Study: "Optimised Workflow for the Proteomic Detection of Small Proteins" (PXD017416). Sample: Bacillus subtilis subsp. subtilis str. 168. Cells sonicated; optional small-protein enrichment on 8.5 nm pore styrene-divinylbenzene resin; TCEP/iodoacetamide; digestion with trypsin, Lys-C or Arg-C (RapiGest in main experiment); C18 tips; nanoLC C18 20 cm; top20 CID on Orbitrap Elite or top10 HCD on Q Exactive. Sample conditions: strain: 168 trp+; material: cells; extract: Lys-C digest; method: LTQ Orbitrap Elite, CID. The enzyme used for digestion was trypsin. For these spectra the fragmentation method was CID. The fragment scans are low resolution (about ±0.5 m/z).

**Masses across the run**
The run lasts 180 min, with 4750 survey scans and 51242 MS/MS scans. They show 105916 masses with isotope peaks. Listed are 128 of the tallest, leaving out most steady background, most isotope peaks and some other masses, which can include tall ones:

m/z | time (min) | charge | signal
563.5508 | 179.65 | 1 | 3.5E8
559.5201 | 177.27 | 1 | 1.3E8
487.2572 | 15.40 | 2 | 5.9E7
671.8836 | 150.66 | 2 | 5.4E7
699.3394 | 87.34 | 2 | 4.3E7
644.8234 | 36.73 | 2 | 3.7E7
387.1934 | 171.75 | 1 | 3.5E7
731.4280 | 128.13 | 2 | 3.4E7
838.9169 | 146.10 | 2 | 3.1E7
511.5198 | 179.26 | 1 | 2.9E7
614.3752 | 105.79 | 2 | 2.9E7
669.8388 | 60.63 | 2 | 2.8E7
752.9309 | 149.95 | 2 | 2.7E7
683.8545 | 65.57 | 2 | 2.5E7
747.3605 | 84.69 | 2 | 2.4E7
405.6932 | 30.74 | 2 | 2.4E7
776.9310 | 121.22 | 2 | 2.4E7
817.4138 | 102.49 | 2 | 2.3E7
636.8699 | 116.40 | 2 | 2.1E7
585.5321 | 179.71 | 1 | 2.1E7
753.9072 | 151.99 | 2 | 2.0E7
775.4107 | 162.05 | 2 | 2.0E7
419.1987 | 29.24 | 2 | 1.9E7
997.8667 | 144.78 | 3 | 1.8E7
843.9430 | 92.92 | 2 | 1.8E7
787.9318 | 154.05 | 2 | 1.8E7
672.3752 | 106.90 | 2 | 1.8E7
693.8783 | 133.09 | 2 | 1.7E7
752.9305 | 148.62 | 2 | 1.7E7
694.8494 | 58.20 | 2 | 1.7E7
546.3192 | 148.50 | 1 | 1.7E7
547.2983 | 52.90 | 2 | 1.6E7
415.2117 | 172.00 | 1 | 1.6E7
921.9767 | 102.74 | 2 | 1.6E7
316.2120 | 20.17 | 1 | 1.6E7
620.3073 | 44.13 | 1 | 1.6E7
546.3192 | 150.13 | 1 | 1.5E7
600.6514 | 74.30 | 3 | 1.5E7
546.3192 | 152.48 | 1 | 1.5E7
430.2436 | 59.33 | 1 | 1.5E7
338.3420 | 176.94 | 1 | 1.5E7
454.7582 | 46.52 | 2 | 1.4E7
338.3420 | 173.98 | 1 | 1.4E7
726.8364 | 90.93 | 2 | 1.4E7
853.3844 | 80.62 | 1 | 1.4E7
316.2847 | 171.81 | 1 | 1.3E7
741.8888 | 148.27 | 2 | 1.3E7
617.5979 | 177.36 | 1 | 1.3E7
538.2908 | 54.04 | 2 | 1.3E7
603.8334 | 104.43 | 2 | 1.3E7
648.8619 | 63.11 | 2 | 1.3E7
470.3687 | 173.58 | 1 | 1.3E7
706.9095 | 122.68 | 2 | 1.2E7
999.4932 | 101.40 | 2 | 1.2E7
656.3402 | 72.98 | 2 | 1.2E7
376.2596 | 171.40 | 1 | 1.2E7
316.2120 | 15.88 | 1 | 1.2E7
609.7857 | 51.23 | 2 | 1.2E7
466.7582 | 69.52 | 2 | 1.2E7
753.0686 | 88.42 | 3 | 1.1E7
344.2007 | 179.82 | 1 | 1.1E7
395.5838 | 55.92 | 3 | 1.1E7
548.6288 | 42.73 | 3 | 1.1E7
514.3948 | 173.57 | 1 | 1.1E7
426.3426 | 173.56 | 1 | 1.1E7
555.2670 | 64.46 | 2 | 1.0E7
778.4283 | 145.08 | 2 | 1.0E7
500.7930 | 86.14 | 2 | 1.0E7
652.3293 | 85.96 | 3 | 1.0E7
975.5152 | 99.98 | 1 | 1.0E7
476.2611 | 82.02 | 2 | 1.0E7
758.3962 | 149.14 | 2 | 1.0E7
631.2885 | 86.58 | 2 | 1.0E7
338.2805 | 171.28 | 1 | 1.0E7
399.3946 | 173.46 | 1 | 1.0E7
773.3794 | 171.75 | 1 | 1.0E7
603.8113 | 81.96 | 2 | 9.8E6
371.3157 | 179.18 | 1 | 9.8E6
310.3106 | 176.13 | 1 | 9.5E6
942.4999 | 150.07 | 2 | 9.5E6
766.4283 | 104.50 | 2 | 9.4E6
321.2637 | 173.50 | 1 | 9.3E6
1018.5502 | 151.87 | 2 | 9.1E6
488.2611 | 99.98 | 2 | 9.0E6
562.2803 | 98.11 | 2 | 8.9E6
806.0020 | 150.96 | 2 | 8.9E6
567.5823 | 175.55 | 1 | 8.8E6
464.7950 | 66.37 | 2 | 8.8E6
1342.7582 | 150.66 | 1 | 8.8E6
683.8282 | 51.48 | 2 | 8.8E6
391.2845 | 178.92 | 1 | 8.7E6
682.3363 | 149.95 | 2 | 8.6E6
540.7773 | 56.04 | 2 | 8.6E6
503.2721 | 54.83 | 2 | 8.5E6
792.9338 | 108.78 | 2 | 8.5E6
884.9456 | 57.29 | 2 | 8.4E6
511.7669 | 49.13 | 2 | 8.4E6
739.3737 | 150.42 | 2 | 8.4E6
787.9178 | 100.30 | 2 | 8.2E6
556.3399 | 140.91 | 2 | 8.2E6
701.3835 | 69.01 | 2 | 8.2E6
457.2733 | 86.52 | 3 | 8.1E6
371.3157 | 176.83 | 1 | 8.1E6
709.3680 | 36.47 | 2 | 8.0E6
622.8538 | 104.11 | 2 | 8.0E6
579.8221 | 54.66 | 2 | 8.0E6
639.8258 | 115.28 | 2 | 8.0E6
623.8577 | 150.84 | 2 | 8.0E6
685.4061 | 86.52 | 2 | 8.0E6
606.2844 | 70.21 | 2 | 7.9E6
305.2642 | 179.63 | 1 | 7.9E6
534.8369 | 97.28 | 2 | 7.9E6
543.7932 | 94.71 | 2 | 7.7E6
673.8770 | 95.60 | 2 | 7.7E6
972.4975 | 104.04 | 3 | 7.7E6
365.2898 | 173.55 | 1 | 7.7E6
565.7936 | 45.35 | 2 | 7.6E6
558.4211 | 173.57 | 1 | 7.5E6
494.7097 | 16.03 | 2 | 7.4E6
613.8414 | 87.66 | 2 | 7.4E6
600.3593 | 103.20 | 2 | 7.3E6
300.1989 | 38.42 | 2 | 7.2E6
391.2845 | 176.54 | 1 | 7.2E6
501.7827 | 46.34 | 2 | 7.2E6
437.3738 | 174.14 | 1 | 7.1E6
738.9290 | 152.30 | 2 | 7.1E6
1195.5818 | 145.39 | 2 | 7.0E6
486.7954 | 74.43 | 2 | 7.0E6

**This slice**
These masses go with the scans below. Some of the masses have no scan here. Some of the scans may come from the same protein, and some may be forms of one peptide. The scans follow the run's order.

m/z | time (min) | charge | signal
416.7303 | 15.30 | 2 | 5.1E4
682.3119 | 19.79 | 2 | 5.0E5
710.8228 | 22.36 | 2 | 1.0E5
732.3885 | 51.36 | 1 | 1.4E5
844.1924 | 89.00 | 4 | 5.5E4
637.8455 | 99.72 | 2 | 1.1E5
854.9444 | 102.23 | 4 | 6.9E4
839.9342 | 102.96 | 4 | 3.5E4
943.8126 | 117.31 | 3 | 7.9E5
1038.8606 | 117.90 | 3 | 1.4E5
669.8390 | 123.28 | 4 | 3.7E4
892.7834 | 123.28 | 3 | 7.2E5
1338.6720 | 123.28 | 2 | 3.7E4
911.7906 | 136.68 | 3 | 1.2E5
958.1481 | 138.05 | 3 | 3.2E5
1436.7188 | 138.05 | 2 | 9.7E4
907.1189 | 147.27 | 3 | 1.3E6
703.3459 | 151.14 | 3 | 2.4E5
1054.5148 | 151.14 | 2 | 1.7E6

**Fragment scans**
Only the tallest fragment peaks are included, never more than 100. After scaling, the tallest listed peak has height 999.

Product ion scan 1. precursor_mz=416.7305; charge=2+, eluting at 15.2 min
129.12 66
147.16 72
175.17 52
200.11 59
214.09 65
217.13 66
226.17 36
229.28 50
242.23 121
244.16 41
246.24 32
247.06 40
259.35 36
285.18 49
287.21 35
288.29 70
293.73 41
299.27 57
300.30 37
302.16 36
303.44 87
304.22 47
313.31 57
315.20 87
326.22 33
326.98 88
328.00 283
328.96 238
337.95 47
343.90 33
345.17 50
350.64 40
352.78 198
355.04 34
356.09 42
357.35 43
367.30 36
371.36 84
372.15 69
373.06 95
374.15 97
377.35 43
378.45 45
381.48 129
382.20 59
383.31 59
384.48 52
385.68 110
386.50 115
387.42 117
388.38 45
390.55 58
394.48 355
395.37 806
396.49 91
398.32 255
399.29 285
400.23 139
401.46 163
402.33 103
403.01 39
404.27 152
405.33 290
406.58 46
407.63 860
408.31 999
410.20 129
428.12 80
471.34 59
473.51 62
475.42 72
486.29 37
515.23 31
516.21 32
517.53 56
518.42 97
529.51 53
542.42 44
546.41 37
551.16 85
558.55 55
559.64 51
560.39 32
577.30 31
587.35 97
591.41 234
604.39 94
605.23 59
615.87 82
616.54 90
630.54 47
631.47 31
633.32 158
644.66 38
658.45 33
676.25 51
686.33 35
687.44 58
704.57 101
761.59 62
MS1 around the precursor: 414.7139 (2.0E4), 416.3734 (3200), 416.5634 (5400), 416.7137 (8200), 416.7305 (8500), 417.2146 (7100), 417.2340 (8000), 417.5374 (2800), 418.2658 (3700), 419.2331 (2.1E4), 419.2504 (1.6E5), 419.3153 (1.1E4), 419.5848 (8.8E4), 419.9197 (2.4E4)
Ranking:
* AGADLSK(carb)K (probable, 90%)
Explained peaks: 147.16 y1+ | 200.11 b3+ | 315.20 b4+ | 352.78 y6++ | 381.48 y7++ | 405.33 y3+ | 407.63 precursor-H2O++ | 410.20 b5-H2O+ | 428.12 b5+ | 515.23 b6+ | 518.42 y4+ | 633.32 y5+ | 704.57 y6+

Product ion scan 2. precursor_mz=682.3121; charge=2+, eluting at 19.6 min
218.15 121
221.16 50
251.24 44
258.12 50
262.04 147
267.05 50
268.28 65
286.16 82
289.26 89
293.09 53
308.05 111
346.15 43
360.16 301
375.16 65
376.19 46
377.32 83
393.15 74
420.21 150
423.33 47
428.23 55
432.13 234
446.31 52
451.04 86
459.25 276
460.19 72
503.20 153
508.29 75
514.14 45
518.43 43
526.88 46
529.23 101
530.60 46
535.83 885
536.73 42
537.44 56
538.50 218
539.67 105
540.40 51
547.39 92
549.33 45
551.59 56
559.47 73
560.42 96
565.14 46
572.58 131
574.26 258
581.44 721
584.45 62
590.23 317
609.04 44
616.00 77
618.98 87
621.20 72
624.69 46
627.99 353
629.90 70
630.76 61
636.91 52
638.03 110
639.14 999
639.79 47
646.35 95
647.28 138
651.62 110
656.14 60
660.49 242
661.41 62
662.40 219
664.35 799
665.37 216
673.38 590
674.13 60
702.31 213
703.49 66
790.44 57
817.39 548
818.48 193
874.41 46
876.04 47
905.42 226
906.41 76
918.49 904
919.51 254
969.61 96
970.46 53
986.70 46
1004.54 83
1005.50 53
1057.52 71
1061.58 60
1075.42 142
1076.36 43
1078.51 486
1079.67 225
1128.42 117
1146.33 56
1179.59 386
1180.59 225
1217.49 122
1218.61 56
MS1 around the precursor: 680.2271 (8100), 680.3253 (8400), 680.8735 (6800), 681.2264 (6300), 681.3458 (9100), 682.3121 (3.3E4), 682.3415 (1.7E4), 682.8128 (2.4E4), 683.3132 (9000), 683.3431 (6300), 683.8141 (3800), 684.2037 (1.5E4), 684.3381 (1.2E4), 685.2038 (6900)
Ranking:
* SPTC(cam)TDQDVAAAK (confident, 99%)
Explained peaks: 218.15 y2+ | 258.12 a3+ | 268.28 b3-H2O+ | 286.16 b3+ | 289.26 y3+ | 360.16 y4+ | 428.23 b4-H2O+ | 446.31 b4+ | 459.25 y5+ | 460.19 y5+ 13C | 529.23 b5-H2O+ | 547.39 b5+ | 574.26 y6+ | 581.44 y11-H2O++ | 590.23 y11++ | 639.14 y12++ | 662.40 b6+ | 673.38 precursor-H2O++ | 702.31 y7+ | 703.49 y7+ 13C | 790.44 b7+ | 817.39 y8+ | 818.48 y8+ 13C | 905.42 b8+ | 906.41 b8+ 13C | 918.49 y9+ | 919.51 y9+ 13C | 1004.54 b9+ | 1005.50 b9+ 13C | 1057.52 b10-H2O+ | 1075.42 b10+ | 1076.36 b10+ 13C | 1078.51 y10+ | 1079.67 y10+ 13C | 1128.42 b11-H2O+ | 1146.33 b11+ | 1179.59 y11+ | 1180.59 y11+ 13C | 1217.49 b12+ | 1218.61 b12+ 13C

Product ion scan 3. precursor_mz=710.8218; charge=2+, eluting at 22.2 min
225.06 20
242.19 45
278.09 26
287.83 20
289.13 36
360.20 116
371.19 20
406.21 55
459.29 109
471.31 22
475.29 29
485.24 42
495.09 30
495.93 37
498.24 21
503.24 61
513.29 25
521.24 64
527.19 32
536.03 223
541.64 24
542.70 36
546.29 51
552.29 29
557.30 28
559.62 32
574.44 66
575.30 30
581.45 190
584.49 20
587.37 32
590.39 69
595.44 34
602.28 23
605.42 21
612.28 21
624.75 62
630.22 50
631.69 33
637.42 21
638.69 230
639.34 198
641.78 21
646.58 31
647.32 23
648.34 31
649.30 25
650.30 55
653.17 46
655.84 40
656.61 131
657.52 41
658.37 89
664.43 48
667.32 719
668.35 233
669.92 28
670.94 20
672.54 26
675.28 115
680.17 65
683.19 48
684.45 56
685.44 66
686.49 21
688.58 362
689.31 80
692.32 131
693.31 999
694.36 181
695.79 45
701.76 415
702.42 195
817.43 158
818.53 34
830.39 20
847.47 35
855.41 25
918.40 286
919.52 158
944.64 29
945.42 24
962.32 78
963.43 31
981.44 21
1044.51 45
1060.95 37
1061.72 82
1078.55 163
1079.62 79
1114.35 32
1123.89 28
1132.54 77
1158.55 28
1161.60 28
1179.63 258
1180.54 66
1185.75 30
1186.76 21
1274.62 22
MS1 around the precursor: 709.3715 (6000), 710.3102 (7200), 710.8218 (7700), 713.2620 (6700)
Ranking:
* (cam)-SPTC(cam)TDQDVAAAK (unlikely, 35%)
* something unlisted (likely, 65%)
Explained peaks: 242.19 b2+ | 289.13 y3+ | 360.20 y4+ | 459.29 y5+ | 475.29 a4+ | 485.24 b4-H2O+ | 503.24 b4+ | 557.30 y6-NH3+ | 574.44 y6+ | 575.30 y6+ 13C | 581.45 y11-H2O++ | 638.69 y12++ | 684.45 y7-H2O+ | 701.76 precursor-H2O++ | 702.42 y7+ | 817.43 y8+ | 818.53 y8+ 13C | 830.39 b7-NH3+ | 847.47 b7+ | 918.40 y9+ | 919.52 y9+ 13C | 962.32 b8+ | 963.43 b8+ 13C | 1044.51 b9-NH3+ | 1078.55 y10+ | 1079.62 y10+ 13C | 1132.54 b10+ | 1161.60 y11-H2O+ | 1179.63 y11+ | 1180.54 y11+ 13C | 1274.62 b12+

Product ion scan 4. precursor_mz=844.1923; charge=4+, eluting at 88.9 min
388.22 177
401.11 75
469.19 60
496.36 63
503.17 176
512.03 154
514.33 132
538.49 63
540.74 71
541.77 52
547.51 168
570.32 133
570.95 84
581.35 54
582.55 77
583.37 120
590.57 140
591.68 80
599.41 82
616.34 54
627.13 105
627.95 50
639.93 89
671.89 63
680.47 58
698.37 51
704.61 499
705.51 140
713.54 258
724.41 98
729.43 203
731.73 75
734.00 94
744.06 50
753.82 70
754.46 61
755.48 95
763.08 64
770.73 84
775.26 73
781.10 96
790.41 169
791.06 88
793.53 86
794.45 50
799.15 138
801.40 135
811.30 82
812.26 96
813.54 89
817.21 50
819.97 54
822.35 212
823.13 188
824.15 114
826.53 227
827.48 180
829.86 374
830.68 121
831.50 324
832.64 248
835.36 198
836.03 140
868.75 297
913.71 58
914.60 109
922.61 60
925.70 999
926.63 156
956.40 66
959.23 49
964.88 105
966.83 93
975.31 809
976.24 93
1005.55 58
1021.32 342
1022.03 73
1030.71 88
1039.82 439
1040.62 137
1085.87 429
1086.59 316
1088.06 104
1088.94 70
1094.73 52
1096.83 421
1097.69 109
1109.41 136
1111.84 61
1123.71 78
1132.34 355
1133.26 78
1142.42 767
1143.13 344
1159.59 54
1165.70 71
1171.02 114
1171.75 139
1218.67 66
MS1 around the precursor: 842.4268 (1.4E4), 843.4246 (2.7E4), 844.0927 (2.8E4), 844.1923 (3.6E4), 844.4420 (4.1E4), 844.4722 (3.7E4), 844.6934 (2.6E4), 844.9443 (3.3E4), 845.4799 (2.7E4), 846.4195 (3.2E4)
Ranking:
* QESPRLVETAANEVNGVILVDHNERQQSIK (confident, 99%)
Explained peaks: 570.32 y9++ or a5+ | 581.35 b5-NH3+ | 713.54 b13++ | 734.00 y12++ | 763.08 b14++ | 819.97 b15++ | 829.86 b23+++ | 868.75 y15++ | 925.70 y16++ | 975.31 y17++ | 1039.82 y18++ or y28+++ | 1096.83 y19++ | 1132.34 y20++

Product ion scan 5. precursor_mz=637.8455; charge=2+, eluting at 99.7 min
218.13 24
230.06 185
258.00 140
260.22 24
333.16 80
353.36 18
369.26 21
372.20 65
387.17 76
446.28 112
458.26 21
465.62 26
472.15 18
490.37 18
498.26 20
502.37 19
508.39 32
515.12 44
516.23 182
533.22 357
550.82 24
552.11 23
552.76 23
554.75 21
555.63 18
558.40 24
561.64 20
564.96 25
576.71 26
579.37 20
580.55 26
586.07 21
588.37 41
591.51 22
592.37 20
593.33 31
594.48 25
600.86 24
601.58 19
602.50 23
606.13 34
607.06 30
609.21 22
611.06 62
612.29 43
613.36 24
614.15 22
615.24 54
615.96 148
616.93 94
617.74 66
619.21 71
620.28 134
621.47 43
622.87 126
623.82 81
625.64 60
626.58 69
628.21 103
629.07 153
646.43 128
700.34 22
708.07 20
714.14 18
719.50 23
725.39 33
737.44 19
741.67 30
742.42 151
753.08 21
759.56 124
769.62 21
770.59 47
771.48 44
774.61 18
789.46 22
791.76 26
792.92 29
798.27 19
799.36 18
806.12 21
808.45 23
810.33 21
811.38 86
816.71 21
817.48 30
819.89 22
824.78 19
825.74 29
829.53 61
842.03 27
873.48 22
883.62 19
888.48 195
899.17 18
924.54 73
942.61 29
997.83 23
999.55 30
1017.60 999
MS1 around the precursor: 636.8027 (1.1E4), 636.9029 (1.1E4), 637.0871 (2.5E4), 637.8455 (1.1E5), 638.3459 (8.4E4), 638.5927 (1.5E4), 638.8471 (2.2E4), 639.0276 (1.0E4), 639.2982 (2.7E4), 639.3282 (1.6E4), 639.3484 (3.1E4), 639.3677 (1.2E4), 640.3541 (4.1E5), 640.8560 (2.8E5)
Ranking:
* (cam)-TVEELISLDAK (likely, 70%)
* something unlisted (unlikely, 30%)
Explained peaks: 218.13 y2+ | 230.06 a2+ | 258.00 b2+ | 333.16 y3+ | 369.26 b3-H2O+ | 387.17 b3+ | 446.28 y4+ | 516.23 b4+ | 533.22 y5+ | 629.07 precursor-H2O++ | 646.43 y6+ | 742.42 b6+ | 759.56 y7+ | 811.38 b7-H2O+ | 829.53 b7+ | 888.48 y8+ | 924.54 b8-H2O+ | 942.61 b8+ | 999.55 y9-H2O+ | 1017.60 y9+

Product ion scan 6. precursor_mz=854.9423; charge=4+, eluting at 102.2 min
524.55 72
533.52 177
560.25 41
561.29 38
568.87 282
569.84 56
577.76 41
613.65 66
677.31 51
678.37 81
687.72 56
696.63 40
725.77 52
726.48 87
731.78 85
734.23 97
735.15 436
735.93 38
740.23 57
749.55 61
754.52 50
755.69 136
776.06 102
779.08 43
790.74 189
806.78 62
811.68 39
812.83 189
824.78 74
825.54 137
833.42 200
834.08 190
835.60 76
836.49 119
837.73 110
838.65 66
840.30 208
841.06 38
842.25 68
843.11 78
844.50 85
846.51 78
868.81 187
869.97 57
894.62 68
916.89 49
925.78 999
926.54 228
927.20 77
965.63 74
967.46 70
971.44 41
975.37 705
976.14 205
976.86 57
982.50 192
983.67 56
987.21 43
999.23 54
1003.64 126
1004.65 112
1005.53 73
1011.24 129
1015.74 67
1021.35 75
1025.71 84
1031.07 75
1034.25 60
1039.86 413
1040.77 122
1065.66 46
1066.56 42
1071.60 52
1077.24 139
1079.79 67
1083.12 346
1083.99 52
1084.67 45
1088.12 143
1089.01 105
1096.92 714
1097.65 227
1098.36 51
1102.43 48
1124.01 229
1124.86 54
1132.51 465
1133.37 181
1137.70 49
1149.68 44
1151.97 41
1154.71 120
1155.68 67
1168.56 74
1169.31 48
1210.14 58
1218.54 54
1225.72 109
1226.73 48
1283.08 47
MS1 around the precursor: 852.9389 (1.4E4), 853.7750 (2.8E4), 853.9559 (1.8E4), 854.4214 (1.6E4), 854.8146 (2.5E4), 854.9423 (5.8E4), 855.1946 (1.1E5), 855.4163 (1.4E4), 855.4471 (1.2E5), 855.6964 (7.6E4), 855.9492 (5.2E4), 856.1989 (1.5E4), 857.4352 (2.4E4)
Ranking:
* (carb)-QESPRLVETAANEVNGVILVDHNERQQSIK (possible, 45%)
* something unlisted (possible, 55%)
Explained peaks: 735.15 b13++ | 754.52 b6+ | 836.49 b7-NH3+ | 868.81 y15++ | 925.78 y16++ | 975.37 y17++ | 982.50 b8+ | 983.67 b8+ 13C | 1039.86 y18++ or y28+++ | 1096.92 y19++ | 1132.51 y20++ | 1154.71 b10+ | 1155.68 b10+ 13C | 1225.72 b11+ | 1226.73 b11+ 13C

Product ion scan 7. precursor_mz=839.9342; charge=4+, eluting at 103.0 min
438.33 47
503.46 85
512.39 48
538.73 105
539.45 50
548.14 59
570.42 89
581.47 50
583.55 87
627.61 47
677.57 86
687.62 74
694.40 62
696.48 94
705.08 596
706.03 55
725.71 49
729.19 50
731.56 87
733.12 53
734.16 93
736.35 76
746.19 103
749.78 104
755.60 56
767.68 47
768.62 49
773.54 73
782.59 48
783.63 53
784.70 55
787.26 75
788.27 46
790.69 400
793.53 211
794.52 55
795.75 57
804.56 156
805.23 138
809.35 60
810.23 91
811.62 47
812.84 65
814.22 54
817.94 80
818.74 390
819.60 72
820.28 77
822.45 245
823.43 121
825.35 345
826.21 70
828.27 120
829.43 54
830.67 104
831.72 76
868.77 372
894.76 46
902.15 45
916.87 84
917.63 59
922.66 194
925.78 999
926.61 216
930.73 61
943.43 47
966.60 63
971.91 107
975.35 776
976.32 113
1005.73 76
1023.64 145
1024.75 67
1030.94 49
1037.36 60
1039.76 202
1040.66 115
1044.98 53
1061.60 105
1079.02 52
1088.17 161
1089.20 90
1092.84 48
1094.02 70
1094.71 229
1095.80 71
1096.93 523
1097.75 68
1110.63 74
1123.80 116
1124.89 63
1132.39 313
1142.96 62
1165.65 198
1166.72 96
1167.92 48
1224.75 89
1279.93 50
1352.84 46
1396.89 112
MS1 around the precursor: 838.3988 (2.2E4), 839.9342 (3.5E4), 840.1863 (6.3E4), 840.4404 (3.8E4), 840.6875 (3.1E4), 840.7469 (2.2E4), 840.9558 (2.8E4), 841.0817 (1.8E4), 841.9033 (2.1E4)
Relative to scan 4, the neutral mass is about 17.03 Da lighter. The peaks in common include that scan's y12++, y15++, y16++, y17++, y19++ and y20++. Shifted by that mass, divided by the ion's charge: that scan's b13++ to 705.08, b15++ to 811.62.
Ranking:
* (pyro)-QESPRLVETAANEVNGVILVDHNERQQSIK (confident, 99%)
Explained peaks: 512.39 b9++ | 570.42 y9++ | 581.47 b5+ | 583.55 b11++ | 694.40 b6+ | 705.08 b13++ | 731.56 y19+++ | 734.16 y12++ | 790.69 y13++ | 793.53 b7+ | 794.52 b7+ 13C | 811.62 b15++ | 868.77 y15++ | 922.66 b8+ | 925.78 y16++ | 975.35 y17++ | 1023.64 b9+ | 1024.75 b9+ 13C | 1039.76 y18++ or y28+++ | 1094.71 b10+ | 1095.80 b10+ 13C | 1096.93 y19++ | 1132.39 y20++ | 1165.65 b11+ | 1166.72 b11+ 13C

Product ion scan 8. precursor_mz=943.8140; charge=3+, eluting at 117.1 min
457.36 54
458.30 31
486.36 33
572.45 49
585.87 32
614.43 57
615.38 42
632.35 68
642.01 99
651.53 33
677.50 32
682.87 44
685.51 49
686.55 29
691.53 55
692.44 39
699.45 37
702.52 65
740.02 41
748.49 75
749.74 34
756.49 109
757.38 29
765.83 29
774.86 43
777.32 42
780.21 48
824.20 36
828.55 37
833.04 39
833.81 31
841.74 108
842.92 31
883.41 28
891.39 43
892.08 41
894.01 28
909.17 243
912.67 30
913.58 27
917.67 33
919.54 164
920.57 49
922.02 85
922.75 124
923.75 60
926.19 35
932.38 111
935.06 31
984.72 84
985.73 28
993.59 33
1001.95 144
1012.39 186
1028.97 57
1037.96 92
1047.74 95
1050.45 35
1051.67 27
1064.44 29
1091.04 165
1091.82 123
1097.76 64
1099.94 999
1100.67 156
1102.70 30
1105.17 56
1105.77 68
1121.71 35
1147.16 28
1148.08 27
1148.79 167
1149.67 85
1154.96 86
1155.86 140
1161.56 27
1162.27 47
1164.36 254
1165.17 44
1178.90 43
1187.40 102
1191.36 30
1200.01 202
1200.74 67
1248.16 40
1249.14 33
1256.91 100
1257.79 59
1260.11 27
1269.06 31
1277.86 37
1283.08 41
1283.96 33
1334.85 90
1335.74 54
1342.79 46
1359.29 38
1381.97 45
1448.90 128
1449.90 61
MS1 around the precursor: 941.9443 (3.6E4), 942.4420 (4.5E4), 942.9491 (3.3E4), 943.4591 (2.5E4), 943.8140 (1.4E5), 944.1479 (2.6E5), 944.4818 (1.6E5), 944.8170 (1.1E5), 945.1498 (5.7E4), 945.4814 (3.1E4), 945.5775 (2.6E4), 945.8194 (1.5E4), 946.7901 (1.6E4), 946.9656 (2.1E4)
Ranking:
* LGFNAEPVRLGQVNGETQYALDYFK (confident, 99%)
Explained peaks: 457.36 y3+ | 572.45 y4+ | 642.01 b12++ | 685.51 y5+ | 686.55 y5+ 13C | 691.53 b13++ | 756.49 y6+ | 757.38 y6+ 13C | 828.55 b8+ | 841.74 b16++ | 919.54 y7+ | 920.57 y7+ 13C | 984.72 b9+ | 985.73 b9+ 13C | 1001.95 y17++ | 1037.96 b19++ | 1047.74 y8+ | 1097.76 b10+ | 1099.94 y19++ | 1148.79 y9+ | 1149.67 y9+ 13C | 1154.96 b11+ | 1164.36 y20++ | 1187.40 b22++ | 1200.01 y21++ | 1256.91 y22++ | 1277.86 y10+ | 1334.85 y11+ | 1335.74 y11+ 13C | 1381.97 b13+ | 1448.90 y12+ | 1449.90 y12+ 13C

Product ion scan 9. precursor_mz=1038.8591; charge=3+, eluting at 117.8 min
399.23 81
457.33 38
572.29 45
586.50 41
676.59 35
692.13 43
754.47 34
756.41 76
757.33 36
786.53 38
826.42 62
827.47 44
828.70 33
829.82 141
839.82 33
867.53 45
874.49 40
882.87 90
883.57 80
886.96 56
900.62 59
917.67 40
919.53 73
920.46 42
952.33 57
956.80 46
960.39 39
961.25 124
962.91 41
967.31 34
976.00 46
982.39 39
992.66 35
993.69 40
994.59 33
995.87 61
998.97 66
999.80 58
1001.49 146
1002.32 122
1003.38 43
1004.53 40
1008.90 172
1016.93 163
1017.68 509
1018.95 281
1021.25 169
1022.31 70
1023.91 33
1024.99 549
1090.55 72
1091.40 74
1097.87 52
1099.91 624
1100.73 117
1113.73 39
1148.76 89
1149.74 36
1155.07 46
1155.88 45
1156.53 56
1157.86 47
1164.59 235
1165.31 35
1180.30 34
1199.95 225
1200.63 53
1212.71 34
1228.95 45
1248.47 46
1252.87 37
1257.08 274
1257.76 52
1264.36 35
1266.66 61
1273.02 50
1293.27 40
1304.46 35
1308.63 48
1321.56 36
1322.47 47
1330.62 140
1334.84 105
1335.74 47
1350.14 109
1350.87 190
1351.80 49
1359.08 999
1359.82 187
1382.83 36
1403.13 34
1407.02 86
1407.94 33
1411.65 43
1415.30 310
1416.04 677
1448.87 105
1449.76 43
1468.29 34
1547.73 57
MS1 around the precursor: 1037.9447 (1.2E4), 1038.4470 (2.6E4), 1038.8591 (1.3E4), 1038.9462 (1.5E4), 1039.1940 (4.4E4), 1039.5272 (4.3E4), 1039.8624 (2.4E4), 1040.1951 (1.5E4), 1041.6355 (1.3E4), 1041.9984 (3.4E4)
Against scan 8, this peptide measures about 285.14 Da heavier. Shared peaks include that scan's y6+, y9+, y11+, y12+, y17++, y19++, y21++ and y22++. Moved by the same mass: scan 8's b10+ to 1382.83 (b12+ here).
Ranking:
* (carb)-NKLGFNAEPVRLGQVNGETQYALDYFK (possible, 60%)
* NK(carb)LGFNAEPVRLGQVNGETQYALDYFK (unlikely, 30%)
Explained peaks, assuming the first: 399.23 b3+ | 457.33 y3+ | 572.29 y4+ | 756.41 y6+ | 757.33 y6+ 13C | 829.82 y14-H2O++ or y14-NH3++ | 1001.49 y17++ | 1099.91 y19++ | 1148.76 y9+ | 1149.74 y9+ 13C | 1199.95 y21++ | 1257.08 y22++ | 1330.62 y23++ | 1334.84 y11+ | 1335.74 y11+ 13C | 1350.14 y24-NH3++ or y24-H2O++ | 1359.08 y24++ | 1382.83 b12+ | 1415.30 y25++ | 1448.87 y12+ | 1449.76 y12+ 13C | 1547.73 y13+

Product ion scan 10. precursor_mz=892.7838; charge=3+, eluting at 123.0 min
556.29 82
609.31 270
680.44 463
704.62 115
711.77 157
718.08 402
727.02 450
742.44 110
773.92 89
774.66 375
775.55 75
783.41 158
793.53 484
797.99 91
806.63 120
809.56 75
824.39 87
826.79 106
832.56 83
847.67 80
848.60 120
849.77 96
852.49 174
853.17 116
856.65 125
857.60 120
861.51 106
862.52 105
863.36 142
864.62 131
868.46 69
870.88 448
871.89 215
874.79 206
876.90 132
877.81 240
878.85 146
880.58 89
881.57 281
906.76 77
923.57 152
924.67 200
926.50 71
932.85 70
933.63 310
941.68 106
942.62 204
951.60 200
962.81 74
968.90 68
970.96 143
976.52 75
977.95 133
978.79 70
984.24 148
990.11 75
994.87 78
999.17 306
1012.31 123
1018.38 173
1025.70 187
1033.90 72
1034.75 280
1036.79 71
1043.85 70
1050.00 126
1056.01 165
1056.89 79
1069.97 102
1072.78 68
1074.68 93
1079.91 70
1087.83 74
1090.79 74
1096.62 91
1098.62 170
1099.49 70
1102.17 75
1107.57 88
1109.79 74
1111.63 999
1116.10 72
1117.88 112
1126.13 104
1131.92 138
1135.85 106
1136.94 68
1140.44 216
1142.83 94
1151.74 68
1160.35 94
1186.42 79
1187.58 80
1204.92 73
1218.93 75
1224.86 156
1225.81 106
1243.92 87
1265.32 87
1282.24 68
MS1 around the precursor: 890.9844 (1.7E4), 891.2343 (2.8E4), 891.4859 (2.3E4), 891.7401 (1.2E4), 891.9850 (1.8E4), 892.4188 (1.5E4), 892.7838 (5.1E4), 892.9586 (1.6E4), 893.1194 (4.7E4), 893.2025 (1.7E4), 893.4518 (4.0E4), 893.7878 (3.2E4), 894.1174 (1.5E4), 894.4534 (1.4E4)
Ranking:
* ILIFGHQNPDTDTIC(cam)SAIAYADLK (confident, 99%)
Explained peaks: 609.31 y5+ | 680.44 y6+ | 718.08 b13-H2O++ | 727.02 b13++ | 774.66 b14-H2O++ | 783.41 b14++ | 793.53 y7+ | 809.56 b7+ | 864.62 y8+ | 923.57 b8+ | 942.62 b17++ | 951.60 y9+ | 999.17 b18++ | 1034.75 b19++ | 1111.63 y10+ | 1116.10 b20++ | 1151.74 b21++ | 1282.24 y23++

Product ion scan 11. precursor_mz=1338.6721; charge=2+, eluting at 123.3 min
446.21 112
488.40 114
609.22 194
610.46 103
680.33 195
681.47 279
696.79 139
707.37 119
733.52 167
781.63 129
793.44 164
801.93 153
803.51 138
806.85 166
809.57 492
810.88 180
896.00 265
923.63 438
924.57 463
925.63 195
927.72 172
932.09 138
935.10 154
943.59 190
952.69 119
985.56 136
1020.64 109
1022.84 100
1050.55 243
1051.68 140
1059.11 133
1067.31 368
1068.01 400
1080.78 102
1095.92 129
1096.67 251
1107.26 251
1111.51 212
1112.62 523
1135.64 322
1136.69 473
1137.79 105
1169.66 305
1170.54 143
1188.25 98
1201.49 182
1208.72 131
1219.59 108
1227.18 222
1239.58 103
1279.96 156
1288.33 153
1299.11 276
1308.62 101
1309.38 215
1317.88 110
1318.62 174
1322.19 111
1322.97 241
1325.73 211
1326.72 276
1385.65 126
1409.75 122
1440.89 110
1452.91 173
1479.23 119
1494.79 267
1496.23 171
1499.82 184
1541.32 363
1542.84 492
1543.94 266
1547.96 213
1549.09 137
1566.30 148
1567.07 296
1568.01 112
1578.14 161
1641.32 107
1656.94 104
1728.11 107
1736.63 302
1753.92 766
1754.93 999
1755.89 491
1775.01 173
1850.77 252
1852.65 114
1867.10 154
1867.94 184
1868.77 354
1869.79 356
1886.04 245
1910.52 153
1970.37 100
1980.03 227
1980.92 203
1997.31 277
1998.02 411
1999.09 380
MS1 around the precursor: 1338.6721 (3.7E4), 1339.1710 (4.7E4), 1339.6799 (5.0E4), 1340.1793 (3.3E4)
The same neutral mass as scan 10, in a different charge state and at about the same time. The peaks in common include that scan's b7+, b8+, y6+, y7+ and y10+.
Ranking:
* ILIFGHQNPDTDTIC(cam)SAIAYADLK (confident, 99%)
Explained peaks: 446.21 y4+ | 680.33 y6+ | 681.47 b6+ | 781.63 a7+ | 793.44 y7+ | 809.57 b7+ | 923.63 b8+ | 1020.64 b9+ | 1067.31 y19++ | 1111.51 y10+ | 1135.64 b10+ | 1208.72 a11+ | 1325.73 y12+ | 1440.89 y13+ | 1452.91 b13+ | 1547.96 b14-H2O+ | 1549.09 b14-H2O+ 13C | 1656.94 y15+ | 1753.92 y16+ | 1754.93 y16+ 13C | 1867.94 y17+ | 1980.03 b18-NH3+ | 1980.92 b18-NH3+ 13C

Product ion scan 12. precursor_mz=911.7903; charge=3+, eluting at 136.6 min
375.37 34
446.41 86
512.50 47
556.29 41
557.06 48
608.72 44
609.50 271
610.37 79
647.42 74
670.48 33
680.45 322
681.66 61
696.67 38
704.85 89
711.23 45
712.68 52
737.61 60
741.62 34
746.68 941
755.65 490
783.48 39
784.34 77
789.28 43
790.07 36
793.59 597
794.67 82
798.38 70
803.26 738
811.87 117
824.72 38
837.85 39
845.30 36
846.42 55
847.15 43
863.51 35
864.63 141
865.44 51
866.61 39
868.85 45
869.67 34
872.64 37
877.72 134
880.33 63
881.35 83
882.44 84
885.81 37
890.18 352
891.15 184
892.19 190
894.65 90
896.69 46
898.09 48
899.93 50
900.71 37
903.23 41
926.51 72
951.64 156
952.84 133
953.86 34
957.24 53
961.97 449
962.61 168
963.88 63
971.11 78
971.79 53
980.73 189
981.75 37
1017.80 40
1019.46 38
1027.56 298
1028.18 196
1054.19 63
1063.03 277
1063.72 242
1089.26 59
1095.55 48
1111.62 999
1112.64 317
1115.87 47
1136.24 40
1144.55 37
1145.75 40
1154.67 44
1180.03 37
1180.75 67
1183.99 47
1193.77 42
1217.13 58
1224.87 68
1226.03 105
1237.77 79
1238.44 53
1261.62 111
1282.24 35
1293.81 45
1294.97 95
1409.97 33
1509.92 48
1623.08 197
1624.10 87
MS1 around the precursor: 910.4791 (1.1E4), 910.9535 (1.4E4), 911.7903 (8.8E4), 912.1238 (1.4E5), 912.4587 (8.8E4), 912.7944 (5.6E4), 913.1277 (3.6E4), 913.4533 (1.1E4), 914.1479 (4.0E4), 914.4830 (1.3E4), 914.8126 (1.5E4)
Against scan 11, the neutral mass is about 57.02 Da heavier. The peaks in common include scan 11's y4+, y6+, y7+ and y10+. Moved by the same mass: scan 11's b8+ to 980.73, b13+ to 1509.92.
Ranking:
* (cam)-ILIFGHQNPDTDTIC(cam)SAIAYADLK (likely, 65%)
* ILIFGH(cam)QNPDTDTIC(cam)SAIAYADLK (unlikely, 5%)
* something unlisted (unlikely, 30%)
Explained peaks, assuming the first: 375.37 y3+ | 446.41 y4+ | 609.50 y5+ | 610.37 y5+ 13C | 647.42 b11++ | 680.45 y6+ | 704.85 b12++ | 746.68 b13-H2O++ | 755.65 b13++ | 793.59 y7+ | 794.67 y7+ 13C | 803.26 b14-H2O++ | 864.63 y8+ | 865.44 y8+ 13C | 877.72 y16++ | 892.19 b15++ | 951.64 y9+ | 971.11 b17++ | 980.73 b8+ | 981.75 b8+ 13C | 1027.56 b18++ | 1063.03 b19++ | 1111.62 y10+ | 1112.64 y10+ 13C | 1224.87 y11+ | 1226.03 y22++ | 1237.77 b22++ | 1282.24 y23++ | 1293.81 b11+ | 1509.92 b13+ | 1623.08 b14+ | 1624.10 b14+ 13C

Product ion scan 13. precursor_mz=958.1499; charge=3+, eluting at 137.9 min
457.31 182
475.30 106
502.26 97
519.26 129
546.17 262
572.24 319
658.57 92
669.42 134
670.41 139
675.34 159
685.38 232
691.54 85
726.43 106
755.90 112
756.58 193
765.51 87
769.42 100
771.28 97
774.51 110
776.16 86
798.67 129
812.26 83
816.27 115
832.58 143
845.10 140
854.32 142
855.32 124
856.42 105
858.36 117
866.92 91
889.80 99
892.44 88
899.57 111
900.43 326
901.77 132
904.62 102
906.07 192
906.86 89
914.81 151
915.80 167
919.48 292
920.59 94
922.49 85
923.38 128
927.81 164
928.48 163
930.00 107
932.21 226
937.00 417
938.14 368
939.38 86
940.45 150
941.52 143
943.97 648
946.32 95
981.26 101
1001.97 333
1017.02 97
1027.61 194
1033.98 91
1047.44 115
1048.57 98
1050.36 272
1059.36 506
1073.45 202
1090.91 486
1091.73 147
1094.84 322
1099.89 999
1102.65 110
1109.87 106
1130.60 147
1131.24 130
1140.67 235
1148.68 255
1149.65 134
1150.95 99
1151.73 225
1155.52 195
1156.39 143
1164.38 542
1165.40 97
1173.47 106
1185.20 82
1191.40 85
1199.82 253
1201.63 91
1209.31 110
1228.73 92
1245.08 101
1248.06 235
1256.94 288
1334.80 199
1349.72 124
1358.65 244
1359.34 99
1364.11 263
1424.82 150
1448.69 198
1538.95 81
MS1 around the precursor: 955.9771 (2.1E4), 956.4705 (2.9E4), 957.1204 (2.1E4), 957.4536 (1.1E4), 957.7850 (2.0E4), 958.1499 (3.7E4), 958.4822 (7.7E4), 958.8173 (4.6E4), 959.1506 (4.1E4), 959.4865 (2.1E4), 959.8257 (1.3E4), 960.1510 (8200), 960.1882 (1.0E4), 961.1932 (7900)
Against scan 8, this peptide measures about 43.01 Da heavier. The peaks in common include that scan's y7+, y8+, y9+, y12+, y17++, y19++, y20++ and y22++. Moved by the same mass, divided by the ion's charge: scan 8's b9+ to 1027.61, b10+ to 1140.67, b13+ to 1424.82, b19++ to 1059.36.
Ranking:
* (carb)-LGFNAEPVRLGQVNGETQYALDYFK (probable, 85%)
* something unlisted (unlikely, 15%)
Explained peaks: 457.31 y3+ | 475.30 b4+ | 572.24 y4+ | 675.34 b6+ | 685.38 y5+ | 774.51 y13++ | 798.67 b15++ | 866.92 y15++ | 919.48 y7+ | 920.59 y7+ 13C | 923.38 y16++ | 1001.97 y17++ | 1027.61 b9+ | 1047.44 y8+ | 1059.36 b19++ | 1094.84 b20++ | 1099.89 y19++ | 1130.60 y9-H2O+ | 1140.67 b10+ | 1148.68 y9+ | 1149.65 y9+ 13C | 1164.38 y20++ | 1199.82 y21++ or b22-H2O++ | 1256.94 y22++ | 1358.65 y24++ | 1424.82 b13+ | 1448.69 y12+

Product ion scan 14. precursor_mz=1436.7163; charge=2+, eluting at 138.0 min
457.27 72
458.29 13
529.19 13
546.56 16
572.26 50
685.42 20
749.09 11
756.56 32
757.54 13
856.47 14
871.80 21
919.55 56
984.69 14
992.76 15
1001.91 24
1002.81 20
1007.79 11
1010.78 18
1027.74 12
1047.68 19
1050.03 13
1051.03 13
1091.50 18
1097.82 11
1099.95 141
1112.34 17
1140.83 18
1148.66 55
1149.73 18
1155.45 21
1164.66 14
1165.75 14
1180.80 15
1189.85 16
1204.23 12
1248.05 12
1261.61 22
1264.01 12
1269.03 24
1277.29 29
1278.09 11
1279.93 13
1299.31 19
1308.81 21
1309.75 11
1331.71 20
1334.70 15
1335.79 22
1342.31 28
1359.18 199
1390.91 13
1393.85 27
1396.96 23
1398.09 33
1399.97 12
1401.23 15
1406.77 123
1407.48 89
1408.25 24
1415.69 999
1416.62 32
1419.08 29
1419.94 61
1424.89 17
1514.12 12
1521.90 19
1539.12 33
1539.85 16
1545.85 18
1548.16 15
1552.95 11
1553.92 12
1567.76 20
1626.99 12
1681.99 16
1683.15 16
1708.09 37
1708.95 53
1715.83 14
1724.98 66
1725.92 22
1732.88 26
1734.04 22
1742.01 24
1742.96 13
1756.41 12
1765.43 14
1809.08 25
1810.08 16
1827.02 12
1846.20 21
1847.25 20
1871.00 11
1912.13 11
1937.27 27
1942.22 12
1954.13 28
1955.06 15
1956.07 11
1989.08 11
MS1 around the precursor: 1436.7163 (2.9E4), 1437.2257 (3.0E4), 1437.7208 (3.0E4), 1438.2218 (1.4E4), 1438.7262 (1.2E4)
The same neutral mass as scan 13, at another charge and at about the same time. Shared peaks include scan 13's y4+, y7+, y9+, y17++ and y19++.
Ranking:
* (carb)-LGFNAEPVRLGQVNGETQYALDYFK (likely, 80%)
* something unlisted (unlikely, 20%)
Explained peaks: 572.26 y4+ | 756.56 y6+ | 757.54 y6+ 13C | 919.55 y7+ | 1001.91 y17++ | 1099.95 y19++ | 1148.66 y9+ | 1149.73 y9+ 13C | 1308.81 b12-NH3+ | 1309.75 b12-NH3+ 13C | 1396.96 a13+ | 1406.77 b13-H2O+ | 1539.12 b14+ | 1708.09 b16-NH3+ | 1724.98 b16+ | 1725.92 b16+ 13C | 1732.88 y15+ | 1734.04 y15+ 13C | 1809.08 b17-NH3+ | 1810.08 b17-NH3+ 13C | 1954.13 b18+ | 1955.06 b18+ 13C

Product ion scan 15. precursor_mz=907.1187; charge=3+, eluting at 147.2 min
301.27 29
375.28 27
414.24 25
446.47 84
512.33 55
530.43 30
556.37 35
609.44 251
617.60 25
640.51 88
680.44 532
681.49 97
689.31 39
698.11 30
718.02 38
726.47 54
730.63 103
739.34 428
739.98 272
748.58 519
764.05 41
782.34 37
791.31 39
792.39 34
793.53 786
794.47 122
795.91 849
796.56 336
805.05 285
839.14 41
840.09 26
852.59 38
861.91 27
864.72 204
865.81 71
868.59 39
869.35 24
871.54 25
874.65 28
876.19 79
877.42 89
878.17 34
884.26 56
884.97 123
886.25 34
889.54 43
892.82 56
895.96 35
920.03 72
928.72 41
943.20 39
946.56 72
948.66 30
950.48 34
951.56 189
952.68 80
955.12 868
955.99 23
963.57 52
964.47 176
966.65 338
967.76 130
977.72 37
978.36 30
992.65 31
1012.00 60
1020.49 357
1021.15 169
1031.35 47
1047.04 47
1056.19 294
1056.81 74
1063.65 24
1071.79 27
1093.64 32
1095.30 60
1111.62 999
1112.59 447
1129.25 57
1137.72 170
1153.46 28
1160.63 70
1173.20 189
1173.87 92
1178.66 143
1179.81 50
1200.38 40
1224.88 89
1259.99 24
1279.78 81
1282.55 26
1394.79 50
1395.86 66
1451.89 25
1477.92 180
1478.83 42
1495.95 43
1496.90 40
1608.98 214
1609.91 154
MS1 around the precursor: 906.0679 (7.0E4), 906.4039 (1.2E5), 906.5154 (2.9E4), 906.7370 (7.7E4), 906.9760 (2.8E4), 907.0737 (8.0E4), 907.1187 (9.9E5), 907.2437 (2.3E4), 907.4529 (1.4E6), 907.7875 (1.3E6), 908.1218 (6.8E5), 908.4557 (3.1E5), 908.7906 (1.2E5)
Compared with scan 11, this peptide measures about 43.00 Da heavier. Shared peaks include scan 11's y4+, y6+, y7+ and y10+. Shifted by that mass: that scan's b7+ to 852.59, b8+ to 966.65, b9+ to 1063.65, b10+ to 1178.66.
Ranking:
* (carb)-ILIFGHQNPDTDTIC(cam)SAIAYADLK (likely, 65%)
* something unlisted (unlikely, 35%)
Explained peaks: 375.28 y3+ | 446.47 y4+ | 530.43 b4+ | 556.37 y10++ | 609.44 y5+ | 640.51 b11++ | 680.44 y6+ | 681.49 y6+ 13C | 698.11 b12++ | 739.34 b13-H2O++ | 748.58 b13++ | 793.53 y7+ | 794.47 y7+ 13C | 795.91 b14-H2O++ | 805.05 b14++ | 852.59 b7+ | 864.72 y8+ | 865.81 y8+ 13C | 877.42 y16++ | 884.97 b15++ | 948.66 b8-H2O+ | 951.56 y9+ | 952.68 y9+ 13C | 955.12 b17-H2O++ | 966.65 b8+ | 967.76 b8+ 13C | 1020.49 b18++ | 1056.19 b19++ | 1063.65 b9+ | 1093.64 y10-H2O+ | 1111.62 y10+ | 1112.59 y10+ 13C | 1137.72 b20++ | 1173.20 b21++ | 1178.66 b10+ | 1179.81 b10+ 13C | 1279.78 b11+ | 1394.79 b12+ | 1608.98 b14+ | 1609.91 b14+ 13C

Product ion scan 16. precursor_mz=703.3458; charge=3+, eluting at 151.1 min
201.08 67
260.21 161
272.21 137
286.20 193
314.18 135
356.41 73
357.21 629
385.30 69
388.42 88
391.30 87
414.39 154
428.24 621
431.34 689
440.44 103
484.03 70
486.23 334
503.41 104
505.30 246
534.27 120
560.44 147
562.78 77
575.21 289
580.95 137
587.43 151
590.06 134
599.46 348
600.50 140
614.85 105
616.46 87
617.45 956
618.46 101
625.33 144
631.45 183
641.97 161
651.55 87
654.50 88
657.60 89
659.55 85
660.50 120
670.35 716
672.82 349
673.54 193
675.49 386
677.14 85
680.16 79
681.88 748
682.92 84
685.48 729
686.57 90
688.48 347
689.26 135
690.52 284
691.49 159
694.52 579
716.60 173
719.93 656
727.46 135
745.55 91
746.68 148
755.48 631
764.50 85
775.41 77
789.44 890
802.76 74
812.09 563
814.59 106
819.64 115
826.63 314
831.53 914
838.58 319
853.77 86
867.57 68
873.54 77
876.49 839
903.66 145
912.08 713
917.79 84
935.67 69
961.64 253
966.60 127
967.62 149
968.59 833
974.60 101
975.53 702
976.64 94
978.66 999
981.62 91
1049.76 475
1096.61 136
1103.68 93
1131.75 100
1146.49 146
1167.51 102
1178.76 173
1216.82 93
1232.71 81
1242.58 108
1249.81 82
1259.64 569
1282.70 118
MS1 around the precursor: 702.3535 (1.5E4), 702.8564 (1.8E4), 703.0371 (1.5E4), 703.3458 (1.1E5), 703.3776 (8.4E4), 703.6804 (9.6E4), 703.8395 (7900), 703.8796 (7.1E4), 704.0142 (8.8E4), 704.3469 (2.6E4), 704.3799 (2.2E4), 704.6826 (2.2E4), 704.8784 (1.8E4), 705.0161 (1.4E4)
Ranking:
* (carb)-ELAEIAGVDAEEYGLNMLK (probable, 90%)
Explained peaks: 260.21 y2+ | 286.20 b2+ | 357.21 b3+ | 391.30 y3+ | 486.23 b4+ | 505.30 y4+ | 599.46 b5+ | 600.50 b5+ 13C | 641.97 y11++ | 670.35 b6+ | 675.49 y6+ | 719.93 y13++ | 727.46 b7+ | 755.48 y14++ | 812.09 y15++ | 838.58 y7+ | 867.57 y16-H2O++ | 876.49 y16++ | 912.08 y17++ | 967.62 y8+ | 968.59 y18++ | 981.62 b18++ | 1096.61 y9+ | 1167.51 y10+ | 1282.70 y11+

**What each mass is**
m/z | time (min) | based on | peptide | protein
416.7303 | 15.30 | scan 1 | AGADLSK(carb)K | ppaC
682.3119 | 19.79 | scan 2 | SPTC(cam)TDQDVAAAK | ppaC
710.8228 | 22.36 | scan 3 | (cam)-SPTC(cam)TDQDVAAAK (only a guess) | ppaC, if the peptide is right
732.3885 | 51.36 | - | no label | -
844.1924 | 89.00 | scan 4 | QESPRLVETAANEVNGVILVDHNERQQSIK | ppaC
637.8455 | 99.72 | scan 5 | (cam)-TVEELISLDAK (uncertain) | ppaC, if the peptide is right
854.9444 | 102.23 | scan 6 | (carb)-QESPRLVETAANEVNGVILVDHNERQQSIK (only a guess) | ppaC, if the peptide is right
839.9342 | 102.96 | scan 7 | (pyro)-QESPRLVETAANEVNGVILVDHNERQQSIK | ppaC
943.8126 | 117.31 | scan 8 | LGFNAEPVRLGQVNGETQYALDYFK | ppaC
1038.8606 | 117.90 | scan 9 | (carb)-NKLGFNAEPVRLGQVNGETQYALDYFK (site uncertain) | ppaC
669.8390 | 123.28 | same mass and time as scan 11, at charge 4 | ILIFGHQNPDTDTIC(cam)SAIAYADLK | ppaC
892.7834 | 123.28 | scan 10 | ILIFGHQNPDTDTIC(cam)SAIAYADLK | ppaC
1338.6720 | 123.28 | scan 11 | ILIFGHQNPDTDTIC(cam)SAIAYADLK | ppaC
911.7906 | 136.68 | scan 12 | (cam)-ILIFGHQNPDTDTIC(cam)SAIAYADLK (uncertain) | ppaC, if the peptide is right
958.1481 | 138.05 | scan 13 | (carb)-LGFNAEPVRLGQVNGETQYALDYFK | ppaC
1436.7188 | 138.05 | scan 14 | (carb)-LGFNAEPVRLGQVNGETQYALDYFK (uncertain) | ppaC, if the peptide is right
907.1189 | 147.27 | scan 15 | (carb)-ILIFGHQNPDTDTIC(cam)SAIAYADLK (uncertain) | ppaC, if the peptide is right
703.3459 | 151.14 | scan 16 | (carb)-ELAEIAGVDAEEYGLNMLK | ppaC
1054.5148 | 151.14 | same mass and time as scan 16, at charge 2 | (carb)-ELAEIAGVDAEEYGLNMLK | ppaC

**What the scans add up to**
- Scans 1, 2, 4, 7, 8, 9, 10, 11, 13 and 16: 7 peptides of Manganese-dependent inorganic pyrophosphatase (ppaC, P37487). These scans cover residues 4-84 and 155-194 of its 309 residues. Scans 3, 5, 6, 12, 14 and 15 may belong here too.